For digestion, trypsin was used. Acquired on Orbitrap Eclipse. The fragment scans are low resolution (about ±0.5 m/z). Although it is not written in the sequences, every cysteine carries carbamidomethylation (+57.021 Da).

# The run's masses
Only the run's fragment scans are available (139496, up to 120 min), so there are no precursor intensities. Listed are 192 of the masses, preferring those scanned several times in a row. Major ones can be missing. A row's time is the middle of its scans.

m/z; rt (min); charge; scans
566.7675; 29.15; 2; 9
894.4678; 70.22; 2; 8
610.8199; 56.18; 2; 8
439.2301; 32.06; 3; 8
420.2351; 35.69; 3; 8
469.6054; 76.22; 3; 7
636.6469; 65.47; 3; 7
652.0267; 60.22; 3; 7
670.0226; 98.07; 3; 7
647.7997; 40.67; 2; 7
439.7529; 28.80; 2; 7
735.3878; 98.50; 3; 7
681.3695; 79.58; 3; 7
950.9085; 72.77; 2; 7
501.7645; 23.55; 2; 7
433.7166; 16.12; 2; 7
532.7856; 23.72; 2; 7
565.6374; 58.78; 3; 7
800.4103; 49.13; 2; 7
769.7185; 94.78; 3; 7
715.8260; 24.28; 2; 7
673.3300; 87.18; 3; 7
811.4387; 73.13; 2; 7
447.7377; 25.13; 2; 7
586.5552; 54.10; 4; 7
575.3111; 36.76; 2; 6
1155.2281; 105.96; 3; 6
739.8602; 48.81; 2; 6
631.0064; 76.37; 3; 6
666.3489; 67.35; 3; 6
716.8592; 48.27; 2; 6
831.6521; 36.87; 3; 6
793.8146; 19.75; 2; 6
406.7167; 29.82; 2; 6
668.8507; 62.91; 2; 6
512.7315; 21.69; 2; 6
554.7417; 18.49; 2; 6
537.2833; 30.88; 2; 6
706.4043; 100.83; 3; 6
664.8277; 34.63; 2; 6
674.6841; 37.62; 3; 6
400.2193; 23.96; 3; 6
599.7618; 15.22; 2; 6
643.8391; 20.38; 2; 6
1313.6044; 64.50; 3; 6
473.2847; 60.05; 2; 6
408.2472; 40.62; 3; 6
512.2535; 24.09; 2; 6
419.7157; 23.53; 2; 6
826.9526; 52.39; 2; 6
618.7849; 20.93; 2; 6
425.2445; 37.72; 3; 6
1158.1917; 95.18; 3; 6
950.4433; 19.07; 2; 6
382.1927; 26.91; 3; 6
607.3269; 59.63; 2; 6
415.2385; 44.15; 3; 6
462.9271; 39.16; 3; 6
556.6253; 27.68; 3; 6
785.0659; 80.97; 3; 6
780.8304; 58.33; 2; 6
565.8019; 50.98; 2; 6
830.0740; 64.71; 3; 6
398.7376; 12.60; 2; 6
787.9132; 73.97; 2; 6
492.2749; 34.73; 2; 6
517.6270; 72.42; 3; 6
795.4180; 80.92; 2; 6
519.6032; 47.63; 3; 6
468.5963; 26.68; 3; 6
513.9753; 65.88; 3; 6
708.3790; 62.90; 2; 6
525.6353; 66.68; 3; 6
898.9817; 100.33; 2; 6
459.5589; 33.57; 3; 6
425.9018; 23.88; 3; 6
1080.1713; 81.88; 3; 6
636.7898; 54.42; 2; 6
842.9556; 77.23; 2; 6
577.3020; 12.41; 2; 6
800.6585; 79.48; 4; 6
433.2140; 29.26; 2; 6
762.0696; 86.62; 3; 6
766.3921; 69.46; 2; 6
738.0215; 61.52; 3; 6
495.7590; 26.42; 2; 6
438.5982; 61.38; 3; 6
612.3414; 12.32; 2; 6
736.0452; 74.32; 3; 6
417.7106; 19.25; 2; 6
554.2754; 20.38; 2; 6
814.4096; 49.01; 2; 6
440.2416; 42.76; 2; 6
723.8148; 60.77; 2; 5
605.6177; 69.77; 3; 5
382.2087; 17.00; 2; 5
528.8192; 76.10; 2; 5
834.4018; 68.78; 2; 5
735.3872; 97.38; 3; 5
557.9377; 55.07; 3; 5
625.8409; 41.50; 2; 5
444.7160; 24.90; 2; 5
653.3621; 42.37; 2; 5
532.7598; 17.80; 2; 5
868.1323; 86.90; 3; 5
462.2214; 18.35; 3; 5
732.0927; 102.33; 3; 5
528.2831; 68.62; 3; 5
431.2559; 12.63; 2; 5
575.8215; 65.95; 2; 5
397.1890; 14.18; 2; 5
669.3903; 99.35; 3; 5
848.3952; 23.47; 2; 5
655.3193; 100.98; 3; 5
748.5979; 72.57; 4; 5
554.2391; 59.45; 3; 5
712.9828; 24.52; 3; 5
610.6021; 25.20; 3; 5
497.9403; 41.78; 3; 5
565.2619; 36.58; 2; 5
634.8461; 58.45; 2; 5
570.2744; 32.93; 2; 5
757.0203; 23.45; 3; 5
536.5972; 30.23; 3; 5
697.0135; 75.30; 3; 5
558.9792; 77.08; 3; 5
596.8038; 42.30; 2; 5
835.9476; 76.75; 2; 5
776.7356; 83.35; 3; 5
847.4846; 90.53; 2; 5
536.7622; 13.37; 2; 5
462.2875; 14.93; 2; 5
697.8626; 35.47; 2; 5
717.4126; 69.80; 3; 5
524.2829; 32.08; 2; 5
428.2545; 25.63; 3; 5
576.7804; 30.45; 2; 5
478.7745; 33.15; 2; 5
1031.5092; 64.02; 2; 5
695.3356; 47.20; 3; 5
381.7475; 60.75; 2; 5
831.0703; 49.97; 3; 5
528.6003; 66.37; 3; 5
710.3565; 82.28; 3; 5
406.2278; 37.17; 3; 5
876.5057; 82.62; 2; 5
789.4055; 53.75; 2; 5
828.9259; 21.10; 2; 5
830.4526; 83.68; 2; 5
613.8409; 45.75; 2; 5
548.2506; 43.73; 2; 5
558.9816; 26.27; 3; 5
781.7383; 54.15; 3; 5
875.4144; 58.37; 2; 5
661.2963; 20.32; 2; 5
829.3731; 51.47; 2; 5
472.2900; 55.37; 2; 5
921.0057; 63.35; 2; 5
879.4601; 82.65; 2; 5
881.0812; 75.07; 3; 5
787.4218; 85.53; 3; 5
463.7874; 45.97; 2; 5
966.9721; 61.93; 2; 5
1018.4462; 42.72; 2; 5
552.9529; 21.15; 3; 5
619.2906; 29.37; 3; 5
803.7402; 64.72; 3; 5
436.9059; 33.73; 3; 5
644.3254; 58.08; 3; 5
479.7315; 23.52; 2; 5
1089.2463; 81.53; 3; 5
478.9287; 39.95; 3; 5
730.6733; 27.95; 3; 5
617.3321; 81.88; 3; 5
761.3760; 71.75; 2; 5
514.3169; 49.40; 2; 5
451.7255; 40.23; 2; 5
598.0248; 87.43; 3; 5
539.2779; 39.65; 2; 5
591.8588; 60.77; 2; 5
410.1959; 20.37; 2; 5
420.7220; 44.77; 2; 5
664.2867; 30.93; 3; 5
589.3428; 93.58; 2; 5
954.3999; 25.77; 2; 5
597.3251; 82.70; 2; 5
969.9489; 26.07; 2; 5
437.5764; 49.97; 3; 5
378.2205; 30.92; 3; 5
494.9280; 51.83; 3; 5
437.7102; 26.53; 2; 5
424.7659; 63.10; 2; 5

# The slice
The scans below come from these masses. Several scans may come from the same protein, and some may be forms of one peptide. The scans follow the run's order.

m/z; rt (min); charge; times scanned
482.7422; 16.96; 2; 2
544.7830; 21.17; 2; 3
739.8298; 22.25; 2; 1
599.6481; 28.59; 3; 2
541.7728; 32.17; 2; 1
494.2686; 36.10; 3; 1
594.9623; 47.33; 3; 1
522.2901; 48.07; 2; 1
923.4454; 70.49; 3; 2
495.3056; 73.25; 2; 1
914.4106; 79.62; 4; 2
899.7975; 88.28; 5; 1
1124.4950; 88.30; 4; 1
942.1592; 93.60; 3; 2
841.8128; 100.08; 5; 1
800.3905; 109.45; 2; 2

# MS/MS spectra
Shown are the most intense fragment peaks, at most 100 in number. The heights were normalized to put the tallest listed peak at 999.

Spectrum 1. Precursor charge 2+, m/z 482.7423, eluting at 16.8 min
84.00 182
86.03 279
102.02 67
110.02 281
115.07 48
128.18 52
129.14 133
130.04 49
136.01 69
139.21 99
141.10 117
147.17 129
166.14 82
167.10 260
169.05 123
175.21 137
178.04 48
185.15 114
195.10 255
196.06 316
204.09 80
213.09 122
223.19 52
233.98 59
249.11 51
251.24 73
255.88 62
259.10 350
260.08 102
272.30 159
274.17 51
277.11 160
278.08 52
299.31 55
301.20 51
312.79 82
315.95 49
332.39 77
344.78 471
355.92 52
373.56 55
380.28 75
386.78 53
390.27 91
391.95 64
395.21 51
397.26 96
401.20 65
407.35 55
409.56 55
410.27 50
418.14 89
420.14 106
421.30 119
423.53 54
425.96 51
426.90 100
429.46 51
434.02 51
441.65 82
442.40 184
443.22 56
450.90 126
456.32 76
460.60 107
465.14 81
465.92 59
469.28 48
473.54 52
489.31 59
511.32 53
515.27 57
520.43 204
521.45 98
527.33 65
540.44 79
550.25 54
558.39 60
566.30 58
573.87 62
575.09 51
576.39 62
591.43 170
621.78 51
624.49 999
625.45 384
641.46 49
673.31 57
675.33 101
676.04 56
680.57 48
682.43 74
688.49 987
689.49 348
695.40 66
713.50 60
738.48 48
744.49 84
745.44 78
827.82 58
Suggested sequence: EM(ox)DLSVVR
Est. probability: 90%
Ion assignments: 688.49 is y6; 344.78 is y6++; 259.10 is b2-H2O; 689.49 is y6 isotope; 86.03 is L/I immonium; 442.40 is y4-H2O; 277.11 is b2; 175.21 is y1; 460.60 is y4; 102.02 is a1; 673.31 is b6-H2O; 443.22 is y4-H2O isotope; 274.17 is y2; 249.11 is a2

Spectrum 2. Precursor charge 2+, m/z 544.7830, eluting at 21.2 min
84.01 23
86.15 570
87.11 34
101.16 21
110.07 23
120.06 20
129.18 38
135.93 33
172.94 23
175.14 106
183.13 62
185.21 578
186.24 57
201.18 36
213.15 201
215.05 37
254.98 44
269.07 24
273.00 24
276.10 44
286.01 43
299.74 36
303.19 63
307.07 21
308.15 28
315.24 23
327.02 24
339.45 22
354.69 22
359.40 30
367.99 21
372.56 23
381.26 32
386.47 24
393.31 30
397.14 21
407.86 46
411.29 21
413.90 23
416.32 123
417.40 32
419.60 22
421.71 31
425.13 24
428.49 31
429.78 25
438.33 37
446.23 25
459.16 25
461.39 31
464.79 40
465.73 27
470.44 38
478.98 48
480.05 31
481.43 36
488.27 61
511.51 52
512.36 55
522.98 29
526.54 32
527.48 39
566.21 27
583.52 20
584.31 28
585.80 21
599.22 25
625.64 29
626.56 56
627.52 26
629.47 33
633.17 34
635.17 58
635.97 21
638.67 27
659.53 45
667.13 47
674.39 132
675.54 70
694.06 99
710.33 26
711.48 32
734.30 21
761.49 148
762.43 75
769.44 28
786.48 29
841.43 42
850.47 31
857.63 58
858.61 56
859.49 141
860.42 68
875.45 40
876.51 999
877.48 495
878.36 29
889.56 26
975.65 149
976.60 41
Suggested sequence: LVDSLEEQR
Est. probability: 99%
Ion assignments: 876.51 is y7; 185.21 is a2; 877.48 is y7 isotope; 213.15 is b2; 975.65 is y8; 761.49 is y6; 859.49 is y7-NH3; 674.39 is y5; 175.14 is y1; 762.43 is y6 isotope; 675.54 is y5 isotope; 860.42 is y7-NH3 isotope; 303.19 is y2; 976.60 is y8 isotope; 786.48 is b7

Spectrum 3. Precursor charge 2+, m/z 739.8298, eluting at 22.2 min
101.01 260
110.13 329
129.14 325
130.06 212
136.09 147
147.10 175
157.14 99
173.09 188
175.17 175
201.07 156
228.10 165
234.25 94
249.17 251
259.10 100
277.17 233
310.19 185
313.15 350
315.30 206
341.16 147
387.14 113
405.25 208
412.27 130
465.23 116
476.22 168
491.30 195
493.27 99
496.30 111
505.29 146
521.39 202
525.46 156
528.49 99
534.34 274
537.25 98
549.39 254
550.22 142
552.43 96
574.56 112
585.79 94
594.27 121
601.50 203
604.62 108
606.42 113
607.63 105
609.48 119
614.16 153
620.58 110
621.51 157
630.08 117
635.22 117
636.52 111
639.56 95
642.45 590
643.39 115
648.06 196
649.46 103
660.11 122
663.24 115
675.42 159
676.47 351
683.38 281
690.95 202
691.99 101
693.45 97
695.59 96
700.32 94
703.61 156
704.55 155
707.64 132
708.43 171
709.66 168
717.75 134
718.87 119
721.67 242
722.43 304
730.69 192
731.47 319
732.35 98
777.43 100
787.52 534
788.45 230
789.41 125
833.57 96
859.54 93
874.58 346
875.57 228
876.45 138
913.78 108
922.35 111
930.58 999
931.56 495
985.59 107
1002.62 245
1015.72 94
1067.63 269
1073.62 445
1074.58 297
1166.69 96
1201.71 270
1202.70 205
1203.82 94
Suggested sequence: M(ox)EQAQSPNASWGR as its M+1 isotope
Est. probability: 90%
Other contenders: EDPHQHSTAAEEK (5%)
From: Glucose-6-phosphate 1-dehydrogenase (TGME49_294200, A0A125YWK7)
Ion assignments (first sequence): 787.52 is y7; 1073.62 is y10; 874.58 is y8; 1074.58 is y10 isotope; 1201.71 is y11; 249.17 is a2; 1002.62 is y9; 277.17 is b2; 875.57 is y8 isotope; 405.25 is b3; 1202.70 is y11 isotope; 601.50 is y11++; 730.69 is prec-H2O++; 175.17 is y1; 476.22 is b4; 505.29 is y4; 985.59 is y9-NH3; 259.10 is b2-H2O

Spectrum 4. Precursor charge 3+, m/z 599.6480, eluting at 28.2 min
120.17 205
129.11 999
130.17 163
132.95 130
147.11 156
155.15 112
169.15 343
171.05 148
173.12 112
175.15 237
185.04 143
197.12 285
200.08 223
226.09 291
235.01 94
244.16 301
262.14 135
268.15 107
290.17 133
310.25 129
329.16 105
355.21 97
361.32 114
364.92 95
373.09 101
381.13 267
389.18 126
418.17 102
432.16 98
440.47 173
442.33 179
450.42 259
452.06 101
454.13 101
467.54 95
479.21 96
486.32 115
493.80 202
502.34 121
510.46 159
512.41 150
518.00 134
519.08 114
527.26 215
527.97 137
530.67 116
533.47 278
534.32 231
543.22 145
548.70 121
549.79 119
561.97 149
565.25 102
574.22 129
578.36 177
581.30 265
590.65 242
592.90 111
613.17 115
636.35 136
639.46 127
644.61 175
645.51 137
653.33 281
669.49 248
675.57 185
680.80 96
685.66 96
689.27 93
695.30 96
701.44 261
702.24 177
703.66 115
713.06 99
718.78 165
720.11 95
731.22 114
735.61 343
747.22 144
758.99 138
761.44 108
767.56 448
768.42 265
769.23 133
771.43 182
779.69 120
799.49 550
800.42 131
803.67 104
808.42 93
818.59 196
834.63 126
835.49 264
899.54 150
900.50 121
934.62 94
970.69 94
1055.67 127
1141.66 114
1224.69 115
Suggested sequence: KAPVLFNKEM(ox)IESM(ox)K
Est. probability: 99%
Ion assignments: 129.11 is y1-H2O; 799.49 is y13++; 381.13 is y3; 701.44 is y11++; 200.08 is b2; 120.17 is F immonium; 644.61 is b11++ or y10++; 147.11 is y1; 1141.66 is y9

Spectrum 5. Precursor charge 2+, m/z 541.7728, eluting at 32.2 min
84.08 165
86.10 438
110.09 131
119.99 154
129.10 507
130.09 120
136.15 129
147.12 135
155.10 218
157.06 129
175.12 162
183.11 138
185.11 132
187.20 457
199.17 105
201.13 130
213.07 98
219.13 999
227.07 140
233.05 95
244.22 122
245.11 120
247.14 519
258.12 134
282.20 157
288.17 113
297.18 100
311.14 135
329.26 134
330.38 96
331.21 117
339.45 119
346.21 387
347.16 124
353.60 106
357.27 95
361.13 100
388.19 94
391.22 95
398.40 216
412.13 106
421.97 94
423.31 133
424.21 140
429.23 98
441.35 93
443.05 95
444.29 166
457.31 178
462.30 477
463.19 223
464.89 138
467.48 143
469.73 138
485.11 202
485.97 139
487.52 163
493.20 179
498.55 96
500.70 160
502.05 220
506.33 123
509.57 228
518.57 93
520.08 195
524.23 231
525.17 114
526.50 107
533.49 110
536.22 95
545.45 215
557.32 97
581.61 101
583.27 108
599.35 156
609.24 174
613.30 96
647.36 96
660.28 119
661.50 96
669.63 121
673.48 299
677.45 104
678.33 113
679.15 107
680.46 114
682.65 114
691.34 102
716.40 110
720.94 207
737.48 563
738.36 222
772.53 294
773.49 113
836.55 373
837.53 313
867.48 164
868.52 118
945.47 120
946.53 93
Suggested sequence: M(ox)VVGAFPM(ox)AK
Est. probability: 99%
Ion assignments: 219.13 is a2; 737.48 is y7; 247.14 is b2; 129.10 is y1-H2O; 462.30 is y4; 346.21 is b3; 836.55 is y8; 738.36 is y7 isotope; 444.29 is y4-H2O; 147.12 is y1; 201.13 is y2-NH3; 680.46 is y6

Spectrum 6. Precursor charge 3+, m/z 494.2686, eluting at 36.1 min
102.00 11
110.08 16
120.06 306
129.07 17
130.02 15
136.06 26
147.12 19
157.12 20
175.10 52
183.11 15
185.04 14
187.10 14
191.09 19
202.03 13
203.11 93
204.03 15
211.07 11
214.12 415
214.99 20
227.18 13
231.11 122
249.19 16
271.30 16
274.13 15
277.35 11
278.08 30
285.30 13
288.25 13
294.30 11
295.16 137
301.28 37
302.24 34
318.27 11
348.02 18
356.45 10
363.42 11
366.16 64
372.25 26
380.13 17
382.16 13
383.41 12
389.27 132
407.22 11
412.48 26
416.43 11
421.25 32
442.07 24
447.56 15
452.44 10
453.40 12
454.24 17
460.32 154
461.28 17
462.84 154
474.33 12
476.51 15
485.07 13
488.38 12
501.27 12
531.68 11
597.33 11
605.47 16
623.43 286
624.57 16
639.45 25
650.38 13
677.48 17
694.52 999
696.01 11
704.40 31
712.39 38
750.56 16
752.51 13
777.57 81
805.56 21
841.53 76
Suggested sequence: no peptide assigned

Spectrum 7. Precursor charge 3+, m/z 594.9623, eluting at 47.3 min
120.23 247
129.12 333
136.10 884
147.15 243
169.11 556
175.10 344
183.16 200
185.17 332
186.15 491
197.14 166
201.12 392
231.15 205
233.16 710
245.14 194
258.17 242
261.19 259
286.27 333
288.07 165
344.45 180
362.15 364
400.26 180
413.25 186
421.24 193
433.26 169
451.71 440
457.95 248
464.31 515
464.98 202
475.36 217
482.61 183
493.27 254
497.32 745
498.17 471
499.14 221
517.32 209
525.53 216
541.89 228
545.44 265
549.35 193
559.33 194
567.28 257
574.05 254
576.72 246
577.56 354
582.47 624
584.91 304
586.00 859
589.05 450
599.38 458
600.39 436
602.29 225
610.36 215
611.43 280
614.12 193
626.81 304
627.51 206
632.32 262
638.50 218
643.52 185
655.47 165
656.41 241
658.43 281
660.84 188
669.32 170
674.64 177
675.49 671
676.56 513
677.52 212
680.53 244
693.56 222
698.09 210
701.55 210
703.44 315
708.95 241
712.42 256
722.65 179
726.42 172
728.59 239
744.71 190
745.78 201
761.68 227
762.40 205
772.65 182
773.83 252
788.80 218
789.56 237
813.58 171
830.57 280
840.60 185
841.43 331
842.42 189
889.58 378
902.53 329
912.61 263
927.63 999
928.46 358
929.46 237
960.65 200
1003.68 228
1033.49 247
Suggested sequence: M(ox)ITEDSYPGYIPKPR
Est. probability: 98%
Ion assignments: 927.63 is y8; 136.10 is Y immonium; 497.32 is y4; 233.16 is a2; 464.31 is y8++; 589.05 is prec-H2O+++; 362.15 is b3; 928.46 is y8 isotope; 175.10 is y1; 830.57 is y7; 261.19 is b2; 610.36 is y5; 400.26 is y3

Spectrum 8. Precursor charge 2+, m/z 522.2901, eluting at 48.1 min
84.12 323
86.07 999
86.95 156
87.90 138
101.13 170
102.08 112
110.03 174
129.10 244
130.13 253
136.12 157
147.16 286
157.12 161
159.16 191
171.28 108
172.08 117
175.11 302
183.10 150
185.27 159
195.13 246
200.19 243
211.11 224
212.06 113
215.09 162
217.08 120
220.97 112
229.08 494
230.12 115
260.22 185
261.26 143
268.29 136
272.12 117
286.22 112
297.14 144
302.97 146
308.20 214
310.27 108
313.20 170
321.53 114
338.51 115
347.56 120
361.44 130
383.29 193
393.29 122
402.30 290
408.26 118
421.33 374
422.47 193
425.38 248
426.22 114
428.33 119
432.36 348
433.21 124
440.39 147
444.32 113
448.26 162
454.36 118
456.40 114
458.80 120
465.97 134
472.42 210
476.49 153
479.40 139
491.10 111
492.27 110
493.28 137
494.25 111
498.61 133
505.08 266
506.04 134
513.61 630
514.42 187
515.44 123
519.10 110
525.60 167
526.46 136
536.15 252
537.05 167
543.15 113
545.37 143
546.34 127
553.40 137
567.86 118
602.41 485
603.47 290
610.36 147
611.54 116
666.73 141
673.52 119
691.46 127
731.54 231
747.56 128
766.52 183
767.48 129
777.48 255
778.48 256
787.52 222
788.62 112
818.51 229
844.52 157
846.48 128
Suggested sequence: QALEGLGDLK
Est. probability: 80%
Ion assignments: 86.07 is L/I immonium; 513.61 is prec-H2O++; 602.41 is y6; 432.36 is y4; 147.16 is y1; 130.13 is y1-NH3; 200.19 is b2; 731.54 is y7; 260.22 is y2; 313.20 is b3; 101.13 is a1; 844.52 is y8; 183.10 is b2-NH3; 545.37 is y5; 433.21 is y4 isotope; 172.08 is a2

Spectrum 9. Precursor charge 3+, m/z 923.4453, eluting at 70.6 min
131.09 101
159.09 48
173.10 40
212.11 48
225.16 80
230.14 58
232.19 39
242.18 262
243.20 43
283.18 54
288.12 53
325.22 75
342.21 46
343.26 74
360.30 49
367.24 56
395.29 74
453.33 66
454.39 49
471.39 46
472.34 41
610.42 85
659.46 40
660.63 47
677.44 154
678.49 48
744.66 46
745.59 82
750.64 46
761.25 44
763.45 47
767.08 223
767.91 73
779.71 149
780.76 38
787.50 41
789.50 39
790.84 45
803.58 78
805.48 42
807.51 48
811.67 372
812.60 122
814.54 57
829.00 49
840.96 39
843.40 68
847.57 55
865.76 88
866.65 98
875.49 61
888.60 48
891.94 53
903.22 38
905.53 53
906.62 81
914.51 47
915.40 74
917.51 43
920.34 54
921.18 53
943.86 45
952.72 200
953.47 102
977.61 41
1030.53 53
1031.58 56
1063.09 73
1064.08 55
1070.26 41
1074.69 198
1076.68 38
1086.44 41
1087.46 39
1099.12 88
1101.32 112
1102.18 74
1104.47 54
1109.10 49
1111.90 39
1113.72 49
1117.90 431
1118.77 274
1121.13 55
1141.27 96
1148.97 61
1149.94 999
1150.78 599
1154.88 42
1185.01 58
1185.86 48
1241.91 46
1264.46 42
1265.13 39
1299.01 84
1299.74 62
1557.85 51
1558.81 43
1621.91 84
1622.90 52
Suggested sequence: LQTQPPSLPGQPPM(ox)YSGTFDCFRK
Est. probability: 90%
Ion assignments: 1149.94 is y20++; 1117.90 is y9; 811.67 is y13++; 1118.77 is y9 isotope; 242.18 is b2; 767.08 is y20+++; 952.72 is y16++; 1101.32 is y19++; 866.65 is y14-H2O++; 865.76 is b8; 610.42 is y4; 1621.91 is y13; 225.16 is b2-NH3; 343.26 is b3; 1030.53 is y8; 1622.90 is y13 isotope; 471.39 is b4; 1264.46 is y22++

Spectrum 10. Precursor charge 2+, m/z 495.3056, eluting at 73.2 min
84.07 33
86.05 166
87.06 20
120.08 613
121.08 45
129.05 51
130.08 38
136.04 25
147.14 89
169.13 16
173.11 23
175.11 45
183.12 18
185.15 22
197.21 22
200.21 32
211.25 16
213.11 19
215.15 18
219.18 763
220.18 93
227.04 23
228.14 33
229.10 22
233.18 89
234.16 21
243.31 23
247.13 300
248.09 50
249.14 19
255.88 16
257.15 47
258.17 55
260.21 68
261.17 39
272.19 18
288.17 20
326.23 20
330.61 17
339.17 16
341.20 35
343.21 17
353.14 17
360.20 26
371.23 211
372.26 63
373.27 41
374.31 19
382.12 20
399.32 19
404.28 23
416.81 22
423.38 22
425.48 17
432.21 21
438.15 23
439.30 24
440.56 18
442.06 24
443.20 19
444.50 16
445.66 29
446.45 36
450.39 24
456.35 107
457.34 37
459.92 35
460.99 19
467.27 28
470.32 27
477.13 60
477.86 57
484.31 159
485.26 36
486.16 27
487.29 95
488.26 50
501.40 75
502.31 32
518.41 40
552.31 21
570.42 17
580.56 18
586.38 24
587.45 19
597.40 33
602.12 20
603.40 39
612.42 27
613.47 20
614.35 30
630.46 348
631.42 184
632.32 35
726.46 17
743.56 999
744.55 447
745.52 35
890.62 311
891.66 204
Suggested sequence: VM(ox)EIKLIK
Est. probability: 80%
Other contenders: VM(ox)IEKLIK (10%)
Ion assignments (first sequence): 743.56 is y6; 219.18 is a2; 744.55 is y6 isotope; 890.62 is y7; 247.13 is b2; 891.66 is y7 isotope; 86.05 is L/I immonium; 484.31 is y4-NH3; 487.29 is prec-NH3++; 147.14 is y1; 501.40 is y4; 260.21 is y2; 373.27 is y3; 485.26 is y4-NH3 isotope; 502.31 is y4 isotope

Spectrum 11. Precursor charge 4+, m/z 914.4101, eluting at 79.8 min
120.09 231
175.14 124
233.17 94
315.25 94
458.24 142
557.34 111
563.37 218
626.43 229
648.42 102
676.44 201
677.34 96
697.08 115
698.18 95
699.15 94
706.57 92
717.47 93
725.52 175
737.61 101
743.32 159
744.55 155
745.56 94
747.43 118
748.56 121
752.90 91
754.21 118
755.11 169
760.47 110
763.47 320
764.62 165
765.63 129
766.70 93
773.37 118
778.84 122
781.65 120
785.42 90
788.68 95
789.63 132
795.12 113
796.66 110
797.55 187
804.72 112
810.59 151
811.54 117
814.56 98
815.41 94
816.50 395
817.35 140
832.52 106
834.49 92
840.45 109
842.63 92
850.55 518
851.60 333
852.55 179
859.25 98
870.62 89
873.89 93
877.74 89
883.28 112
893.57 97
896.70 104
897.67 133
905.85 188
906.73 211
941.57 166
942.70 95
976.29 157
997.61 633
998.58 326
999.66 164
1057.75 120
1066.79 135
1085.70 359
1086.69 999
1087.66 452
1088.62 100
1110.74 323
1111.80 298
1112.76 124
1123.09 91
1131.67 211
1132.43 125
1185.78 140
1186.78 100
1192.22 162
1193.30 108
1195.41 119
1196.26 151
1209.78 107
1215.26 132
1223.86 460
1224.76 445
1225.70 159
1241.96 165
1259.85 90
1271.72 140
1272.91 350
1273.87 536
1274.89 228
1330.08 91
Suggested sequence: TGGM(ox)SASPHVLPDDSHM(ox)DTYEQGVLFSSLCLDR
Est. probability: 90%
Ion assignments: 997.61 is y8; 850.55 is y7; 1223.86 is b23++; 816.50 is b23+++; 1272.91 is b24++; 851.60 is y7 isotope; 998.58 is y8 isotope; 1110.74 is y9; 763.47 is y6; 120.09 is F immonium; 563.37 is y4; 676.44 is y5; 941.57 is b10; 764.62 is y6 isotope; 1066.79 is b20++; 175.14 is y1; 1195.41 is y20++ or b22++; 1209.78 is y10; 832.52 is y7-H2O; 677.34 is y5 isotope; 942.70 is b10 isotope

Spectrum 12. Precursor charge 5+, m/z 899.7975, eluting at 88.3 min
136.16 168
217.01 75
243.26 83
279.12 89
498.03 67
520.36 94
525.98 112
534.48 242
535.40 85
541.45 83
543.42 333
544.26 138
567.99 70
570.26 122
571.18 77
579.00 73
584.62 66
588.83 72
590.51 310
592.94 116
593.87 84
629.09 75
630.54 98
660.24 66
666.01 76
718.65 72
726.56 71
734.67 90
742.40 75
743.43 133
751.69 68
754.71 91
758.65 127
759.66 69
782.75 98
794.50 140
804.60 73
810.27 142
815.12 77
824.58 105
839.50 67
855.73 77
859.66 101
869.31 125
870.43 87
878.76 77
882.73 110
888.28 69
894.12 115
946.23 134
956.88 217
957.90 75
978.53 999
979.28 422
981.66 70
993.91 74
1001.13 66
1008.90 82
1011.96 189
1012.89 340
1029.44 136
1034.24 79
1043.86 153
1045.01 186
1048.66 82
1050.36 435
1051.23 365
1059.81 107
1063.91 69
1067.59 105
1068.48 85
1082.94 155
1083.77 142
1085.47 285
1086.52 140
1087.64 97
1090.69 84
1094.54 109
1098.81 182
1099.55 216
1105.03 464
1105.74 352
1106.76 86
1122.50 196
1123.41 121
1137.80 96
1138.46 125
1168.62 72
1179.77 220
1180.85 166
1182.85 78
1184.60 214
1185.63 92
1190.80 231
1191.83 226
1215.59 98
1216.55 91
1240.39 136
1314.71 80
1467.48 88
Suggested sequence: NQNVHM(ox)ESEVYDTPENIVHGSGSQLFDHVAECLGDFM(ox)EK
Est. probability: 99%
Ion assignments: 978.53 is y26+++; 1050.36 is y28+++ or y18++; 543.42 is b9++; 1085.47 is b9; 1184.60 is b10; 136.16 is Y immonium; 1086.52 is b9 isotope; 1240.39 is y22++; 869.31 is b7; 570.26 is y4; 592.94 is b10++; 1094.54 is b29+++; 1067.59 is b9-H2O; 782.75 is b13++; 1215.59 is y10; 1137.80 is y30+++; 1185.63 is b10 isotope; 1216.55 is y10 isotope; 870.43 is b7 isotope; 1068.48 is b9-H2O isotope; 243.26 is b2; 1314.71 is y11; 742.40 is y6; 726.56 is y12++

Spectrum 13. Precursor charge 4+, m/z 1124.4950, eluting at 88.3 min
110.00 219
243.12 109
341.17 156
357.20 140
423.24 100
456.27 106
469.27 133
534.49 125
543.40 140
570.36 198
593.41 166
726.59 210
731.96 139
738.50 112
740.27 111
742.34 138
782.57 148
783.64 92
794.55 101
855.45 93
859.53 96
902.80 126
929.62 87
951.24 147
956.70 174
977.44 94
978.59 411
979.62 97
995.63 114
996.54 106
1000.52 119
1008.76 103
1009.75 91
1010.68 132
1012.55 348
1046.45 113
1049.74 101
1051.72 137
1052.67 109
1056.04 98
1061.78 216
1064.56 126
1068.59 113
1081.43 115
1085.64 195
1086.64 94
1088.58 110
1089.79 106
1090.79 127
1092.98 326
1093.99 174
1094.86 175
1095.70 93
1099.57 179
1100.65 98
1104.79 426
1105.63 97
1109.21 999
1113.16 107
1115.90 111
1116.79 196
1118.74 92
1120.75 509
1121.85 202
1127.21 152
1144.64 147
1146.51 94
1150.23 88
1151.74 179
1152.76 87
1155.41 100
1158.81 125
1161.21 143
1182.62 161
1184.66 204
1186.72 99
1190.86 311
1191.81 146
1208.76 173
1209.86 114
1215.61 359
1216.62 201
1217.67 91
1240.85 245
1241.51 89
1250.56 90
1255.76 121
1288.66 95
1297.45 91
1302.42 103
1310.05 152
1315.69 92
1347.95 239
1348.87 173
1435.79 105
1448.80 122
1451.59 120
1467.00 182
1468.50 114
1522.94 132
The same neutral mass as scan 12, in a different charge state and at about the same time. Recurring here: scan 12's b9++, b10, b13++, y4, y6, y10, y12++ and y26+++.
Suggested sequence: NQNVHM(ox)ESEVYDTPENIVHGSGSQLFDHVAECLGDFM(ox)EK
Est. probability: 99%
Ion assignments: 1104.79 is y29+++; 978.59 is y26+++; 1215.61 is y10; 1190.86 is y21++; 726.59 is y12++; 1184.66 is b10; 1216.62 is y10 isotope; 570.36 is y4; 1085.64 is b9; 1467.00 is y26++; 956.70 is b8; 593.41 is b5; 1127.21 is b19++; 782.57 is b13++; 1144.64 is y9; 357.20 is b3; 543.40 is b9++; 731.96 is b12++; 742.34 is y6; 1522.94 is b27++; 1451.59 is y12; 1068.59 is b9-NH3; 740.27 is b6; 243.12 is b2; 456.27 is b4; 423.24 is y3; 1086.64 is b9 isotope; 855.45 is y7

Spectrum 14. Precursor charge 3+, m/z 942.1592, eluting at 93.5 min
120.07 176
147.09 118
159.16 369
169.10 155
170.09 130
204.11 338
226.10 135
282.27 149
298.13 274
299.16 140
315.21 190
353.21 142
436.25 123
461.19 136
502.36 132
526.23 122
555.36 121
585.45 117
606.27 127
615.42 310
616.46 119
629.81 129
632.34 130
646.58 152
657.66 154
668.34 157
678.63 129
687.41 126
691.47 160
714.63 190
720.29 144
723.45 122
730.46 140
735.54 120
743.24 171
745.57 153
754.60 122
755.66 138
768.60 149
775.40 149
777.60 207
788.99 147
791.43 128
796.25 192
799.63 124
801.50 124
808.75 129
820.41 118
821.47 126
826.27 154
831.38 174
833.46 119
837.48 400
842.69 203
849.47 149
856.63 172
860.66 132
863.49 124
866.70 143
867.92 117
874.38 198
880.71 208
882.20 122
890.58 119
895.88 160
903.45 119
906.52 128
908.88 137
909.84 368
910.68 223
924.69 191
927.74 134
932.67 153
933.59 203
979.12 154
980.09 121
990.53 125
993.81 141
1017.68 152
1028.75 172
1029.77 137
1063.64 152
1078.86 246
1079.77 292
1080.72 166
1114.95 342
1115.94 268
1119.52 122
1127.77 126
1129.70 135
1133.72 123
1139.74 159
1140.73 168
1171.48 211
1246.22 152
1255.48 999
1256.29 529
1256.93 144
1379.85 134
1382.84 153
Suggested sequence: WQPAIATVDSYVISYTGEKVPEITR as its M+1 isotope
Est. probability: 90%
Ion assignments: 1255.48 is y23++; 837.48 is y23+++; 159.16 is W immonium; 1114.95 is y20++; 615.42 is y5; 1171.48 is y21++; 842.69 is y7; 714.63 is y6; 315.21 is b2; 1028.75 is y9 or y18++; 979.12 is y17++; 768.60 is b7; 849.47 is b8-H2O; 1129.70 is y10; 1379.85 is y12; 616.46 is y5 isotope

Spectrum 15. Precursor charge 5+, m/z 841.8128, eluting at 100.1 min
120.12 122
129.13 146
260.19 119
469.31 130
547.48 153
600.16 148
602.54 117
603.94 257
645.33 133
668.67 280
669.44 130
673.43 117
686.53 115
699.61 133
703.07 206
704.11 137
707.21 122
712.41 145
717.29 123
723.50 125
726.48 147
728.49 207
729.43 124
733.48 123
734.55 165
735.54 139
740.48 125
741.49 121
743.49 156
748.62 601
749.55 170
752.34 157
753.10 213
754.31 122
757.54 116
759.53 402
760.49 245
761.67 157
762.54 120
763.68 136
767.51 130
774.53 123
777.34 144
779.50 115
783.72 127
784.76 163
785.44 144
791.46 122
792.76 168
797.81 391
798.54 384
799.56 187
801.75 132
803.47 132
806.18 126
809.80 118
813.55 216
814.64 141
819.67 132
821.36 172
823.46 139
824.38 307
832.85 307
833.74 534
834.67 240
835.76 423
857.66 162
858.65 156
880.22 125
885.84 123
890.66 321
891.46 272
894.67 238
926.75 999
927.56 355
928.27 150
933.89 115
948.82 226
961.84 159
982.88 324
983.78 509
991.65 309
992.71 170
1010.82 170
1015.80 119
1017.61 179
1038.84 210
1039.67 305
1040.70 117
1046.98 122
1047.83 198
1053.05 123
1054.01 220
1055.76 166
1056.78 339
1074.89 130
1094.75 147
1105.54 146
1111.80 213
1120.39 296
Suggested sequence: AAATDHRQELIECVANSDEQLGEM(ox)FLEEKIPSISDLK as its M+2 isotope
Est. probability: 98%
Ion assignments: 926.75 is y16++; 748.62 is b13++; 833.74 is b15++ or y14++; 759.53 is y7; 797.81 is b14++; 890.66 is b16++; 991.65 is b18++; 603.94 is b11++; 760.49 is y7 isotope; 547.48 is b10++; 129.13 is y1-H2O; 723.50 is b7; 1046.98 is y18++ or b19-H2O++; 120.12 is F immonium; 260.19 is y2

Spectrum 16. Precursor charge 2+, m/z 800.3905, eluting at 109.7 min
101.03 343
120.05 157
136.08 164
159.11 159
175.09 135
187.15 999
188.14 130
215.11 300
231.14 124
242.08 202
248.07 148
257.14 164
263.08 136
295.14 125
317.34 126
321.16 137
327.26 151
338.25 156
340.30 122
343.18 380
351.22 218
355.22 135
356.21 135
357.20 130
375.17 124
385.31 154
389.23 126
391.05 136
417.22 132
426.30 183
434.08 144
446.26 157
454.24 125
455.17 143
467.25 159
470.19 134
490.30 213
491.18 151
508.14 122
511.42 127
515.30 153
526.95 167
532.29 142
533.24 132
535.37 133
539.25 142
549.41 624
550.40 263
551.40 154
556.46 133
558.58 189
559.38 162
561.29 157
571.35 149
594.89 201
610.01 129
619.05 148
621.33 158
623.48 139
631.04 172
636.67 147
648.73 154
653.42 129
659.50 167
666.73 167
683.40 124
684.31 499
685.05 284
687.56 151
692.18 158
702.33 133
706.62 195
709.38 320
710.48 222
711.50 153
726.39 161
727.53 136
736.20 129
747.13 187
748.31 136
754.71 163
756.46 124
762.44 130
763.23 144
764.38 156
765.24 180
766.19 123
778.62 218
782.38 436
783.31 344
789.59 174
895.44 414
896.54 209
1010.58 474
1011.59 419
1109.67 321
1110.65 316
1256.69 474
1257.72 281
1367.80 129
Suggested sequence: TIQFVDWCPTGFK as its M+1 isotope
Est. probability: 90%
From: Tubulin alpha chain (P10873)
Ion assignments: 187.15 is a2; 549.41 is y5; 1010.58 is y8; 1256.69 is y10; 895.44 is y7; 343.18 is b3; 1109.67 is y9; 709.38 is y6; 215.11 is b2; 1257.72 is y10 isotope; 550.40 is y5 isotope; 351.22 is y3; 490.30 is b4; 896.54 is y7 isotope; 159.11 is W immonium; 120.05 is F immonium; 561.29 is a5; 571.35 is b5-H2O; 532.29 is y5-NH3; 355.22 is y6++

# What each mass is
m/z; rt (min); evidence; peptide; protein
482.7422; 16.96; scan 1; EM(ox)DLSVVR; -
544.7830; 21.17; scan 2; LVDSLEEQR; -
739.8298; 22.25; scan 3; M(ox)EQAQSPNASWGR as its M+1 isotope; Glucose-6-phosphate 1-dehydrogenase (A0A125YWK7)
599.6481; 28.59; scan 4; KAPVLFNKEM(ox)IESM(ox)K; -
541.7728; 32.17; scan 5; M(ox)VVGAFPM(ox)AK; -
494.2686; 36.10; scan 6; no label; -
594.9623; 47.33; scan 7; M(ox)ITEDSYPGYIPKPR; -
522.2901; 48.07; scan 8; QALEGLGDLK (uncertain); -
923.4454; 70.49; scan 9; LQTQPPSLPGQPPM(ox)YSGTFDCFRK; -
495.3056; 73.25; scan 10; VM(ox)EIKLIK (uncertain); -
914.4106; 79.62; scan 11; TGGM(ox)SASPHVLPDDSHM(ox)DTYEQGVLFSSLCLDR; -
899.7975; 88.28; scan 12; NQNVHM(ox)ESEVYDTPENIVHGSGSQLFDHVAECLGDFM(ox)EK; -
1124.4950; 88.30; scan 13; NQNVHM(ox)ESEVYDTPENIVHGSGSQLFDHVAECLGDFM(ox)EK; -
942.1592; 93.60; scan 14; WQPAIATVDSYVISYTGEKVPEITR as its M+1 isotope; -
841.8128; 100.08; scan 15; AAATDHRQELIECVANSDEQLGEM(ox)FLEEKIPSISDLK as its M+2 isotope; -
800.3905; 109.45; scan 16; TIQFVDWCPTGFK as its M+1 isotope; Tubulin alpha chain (P10873)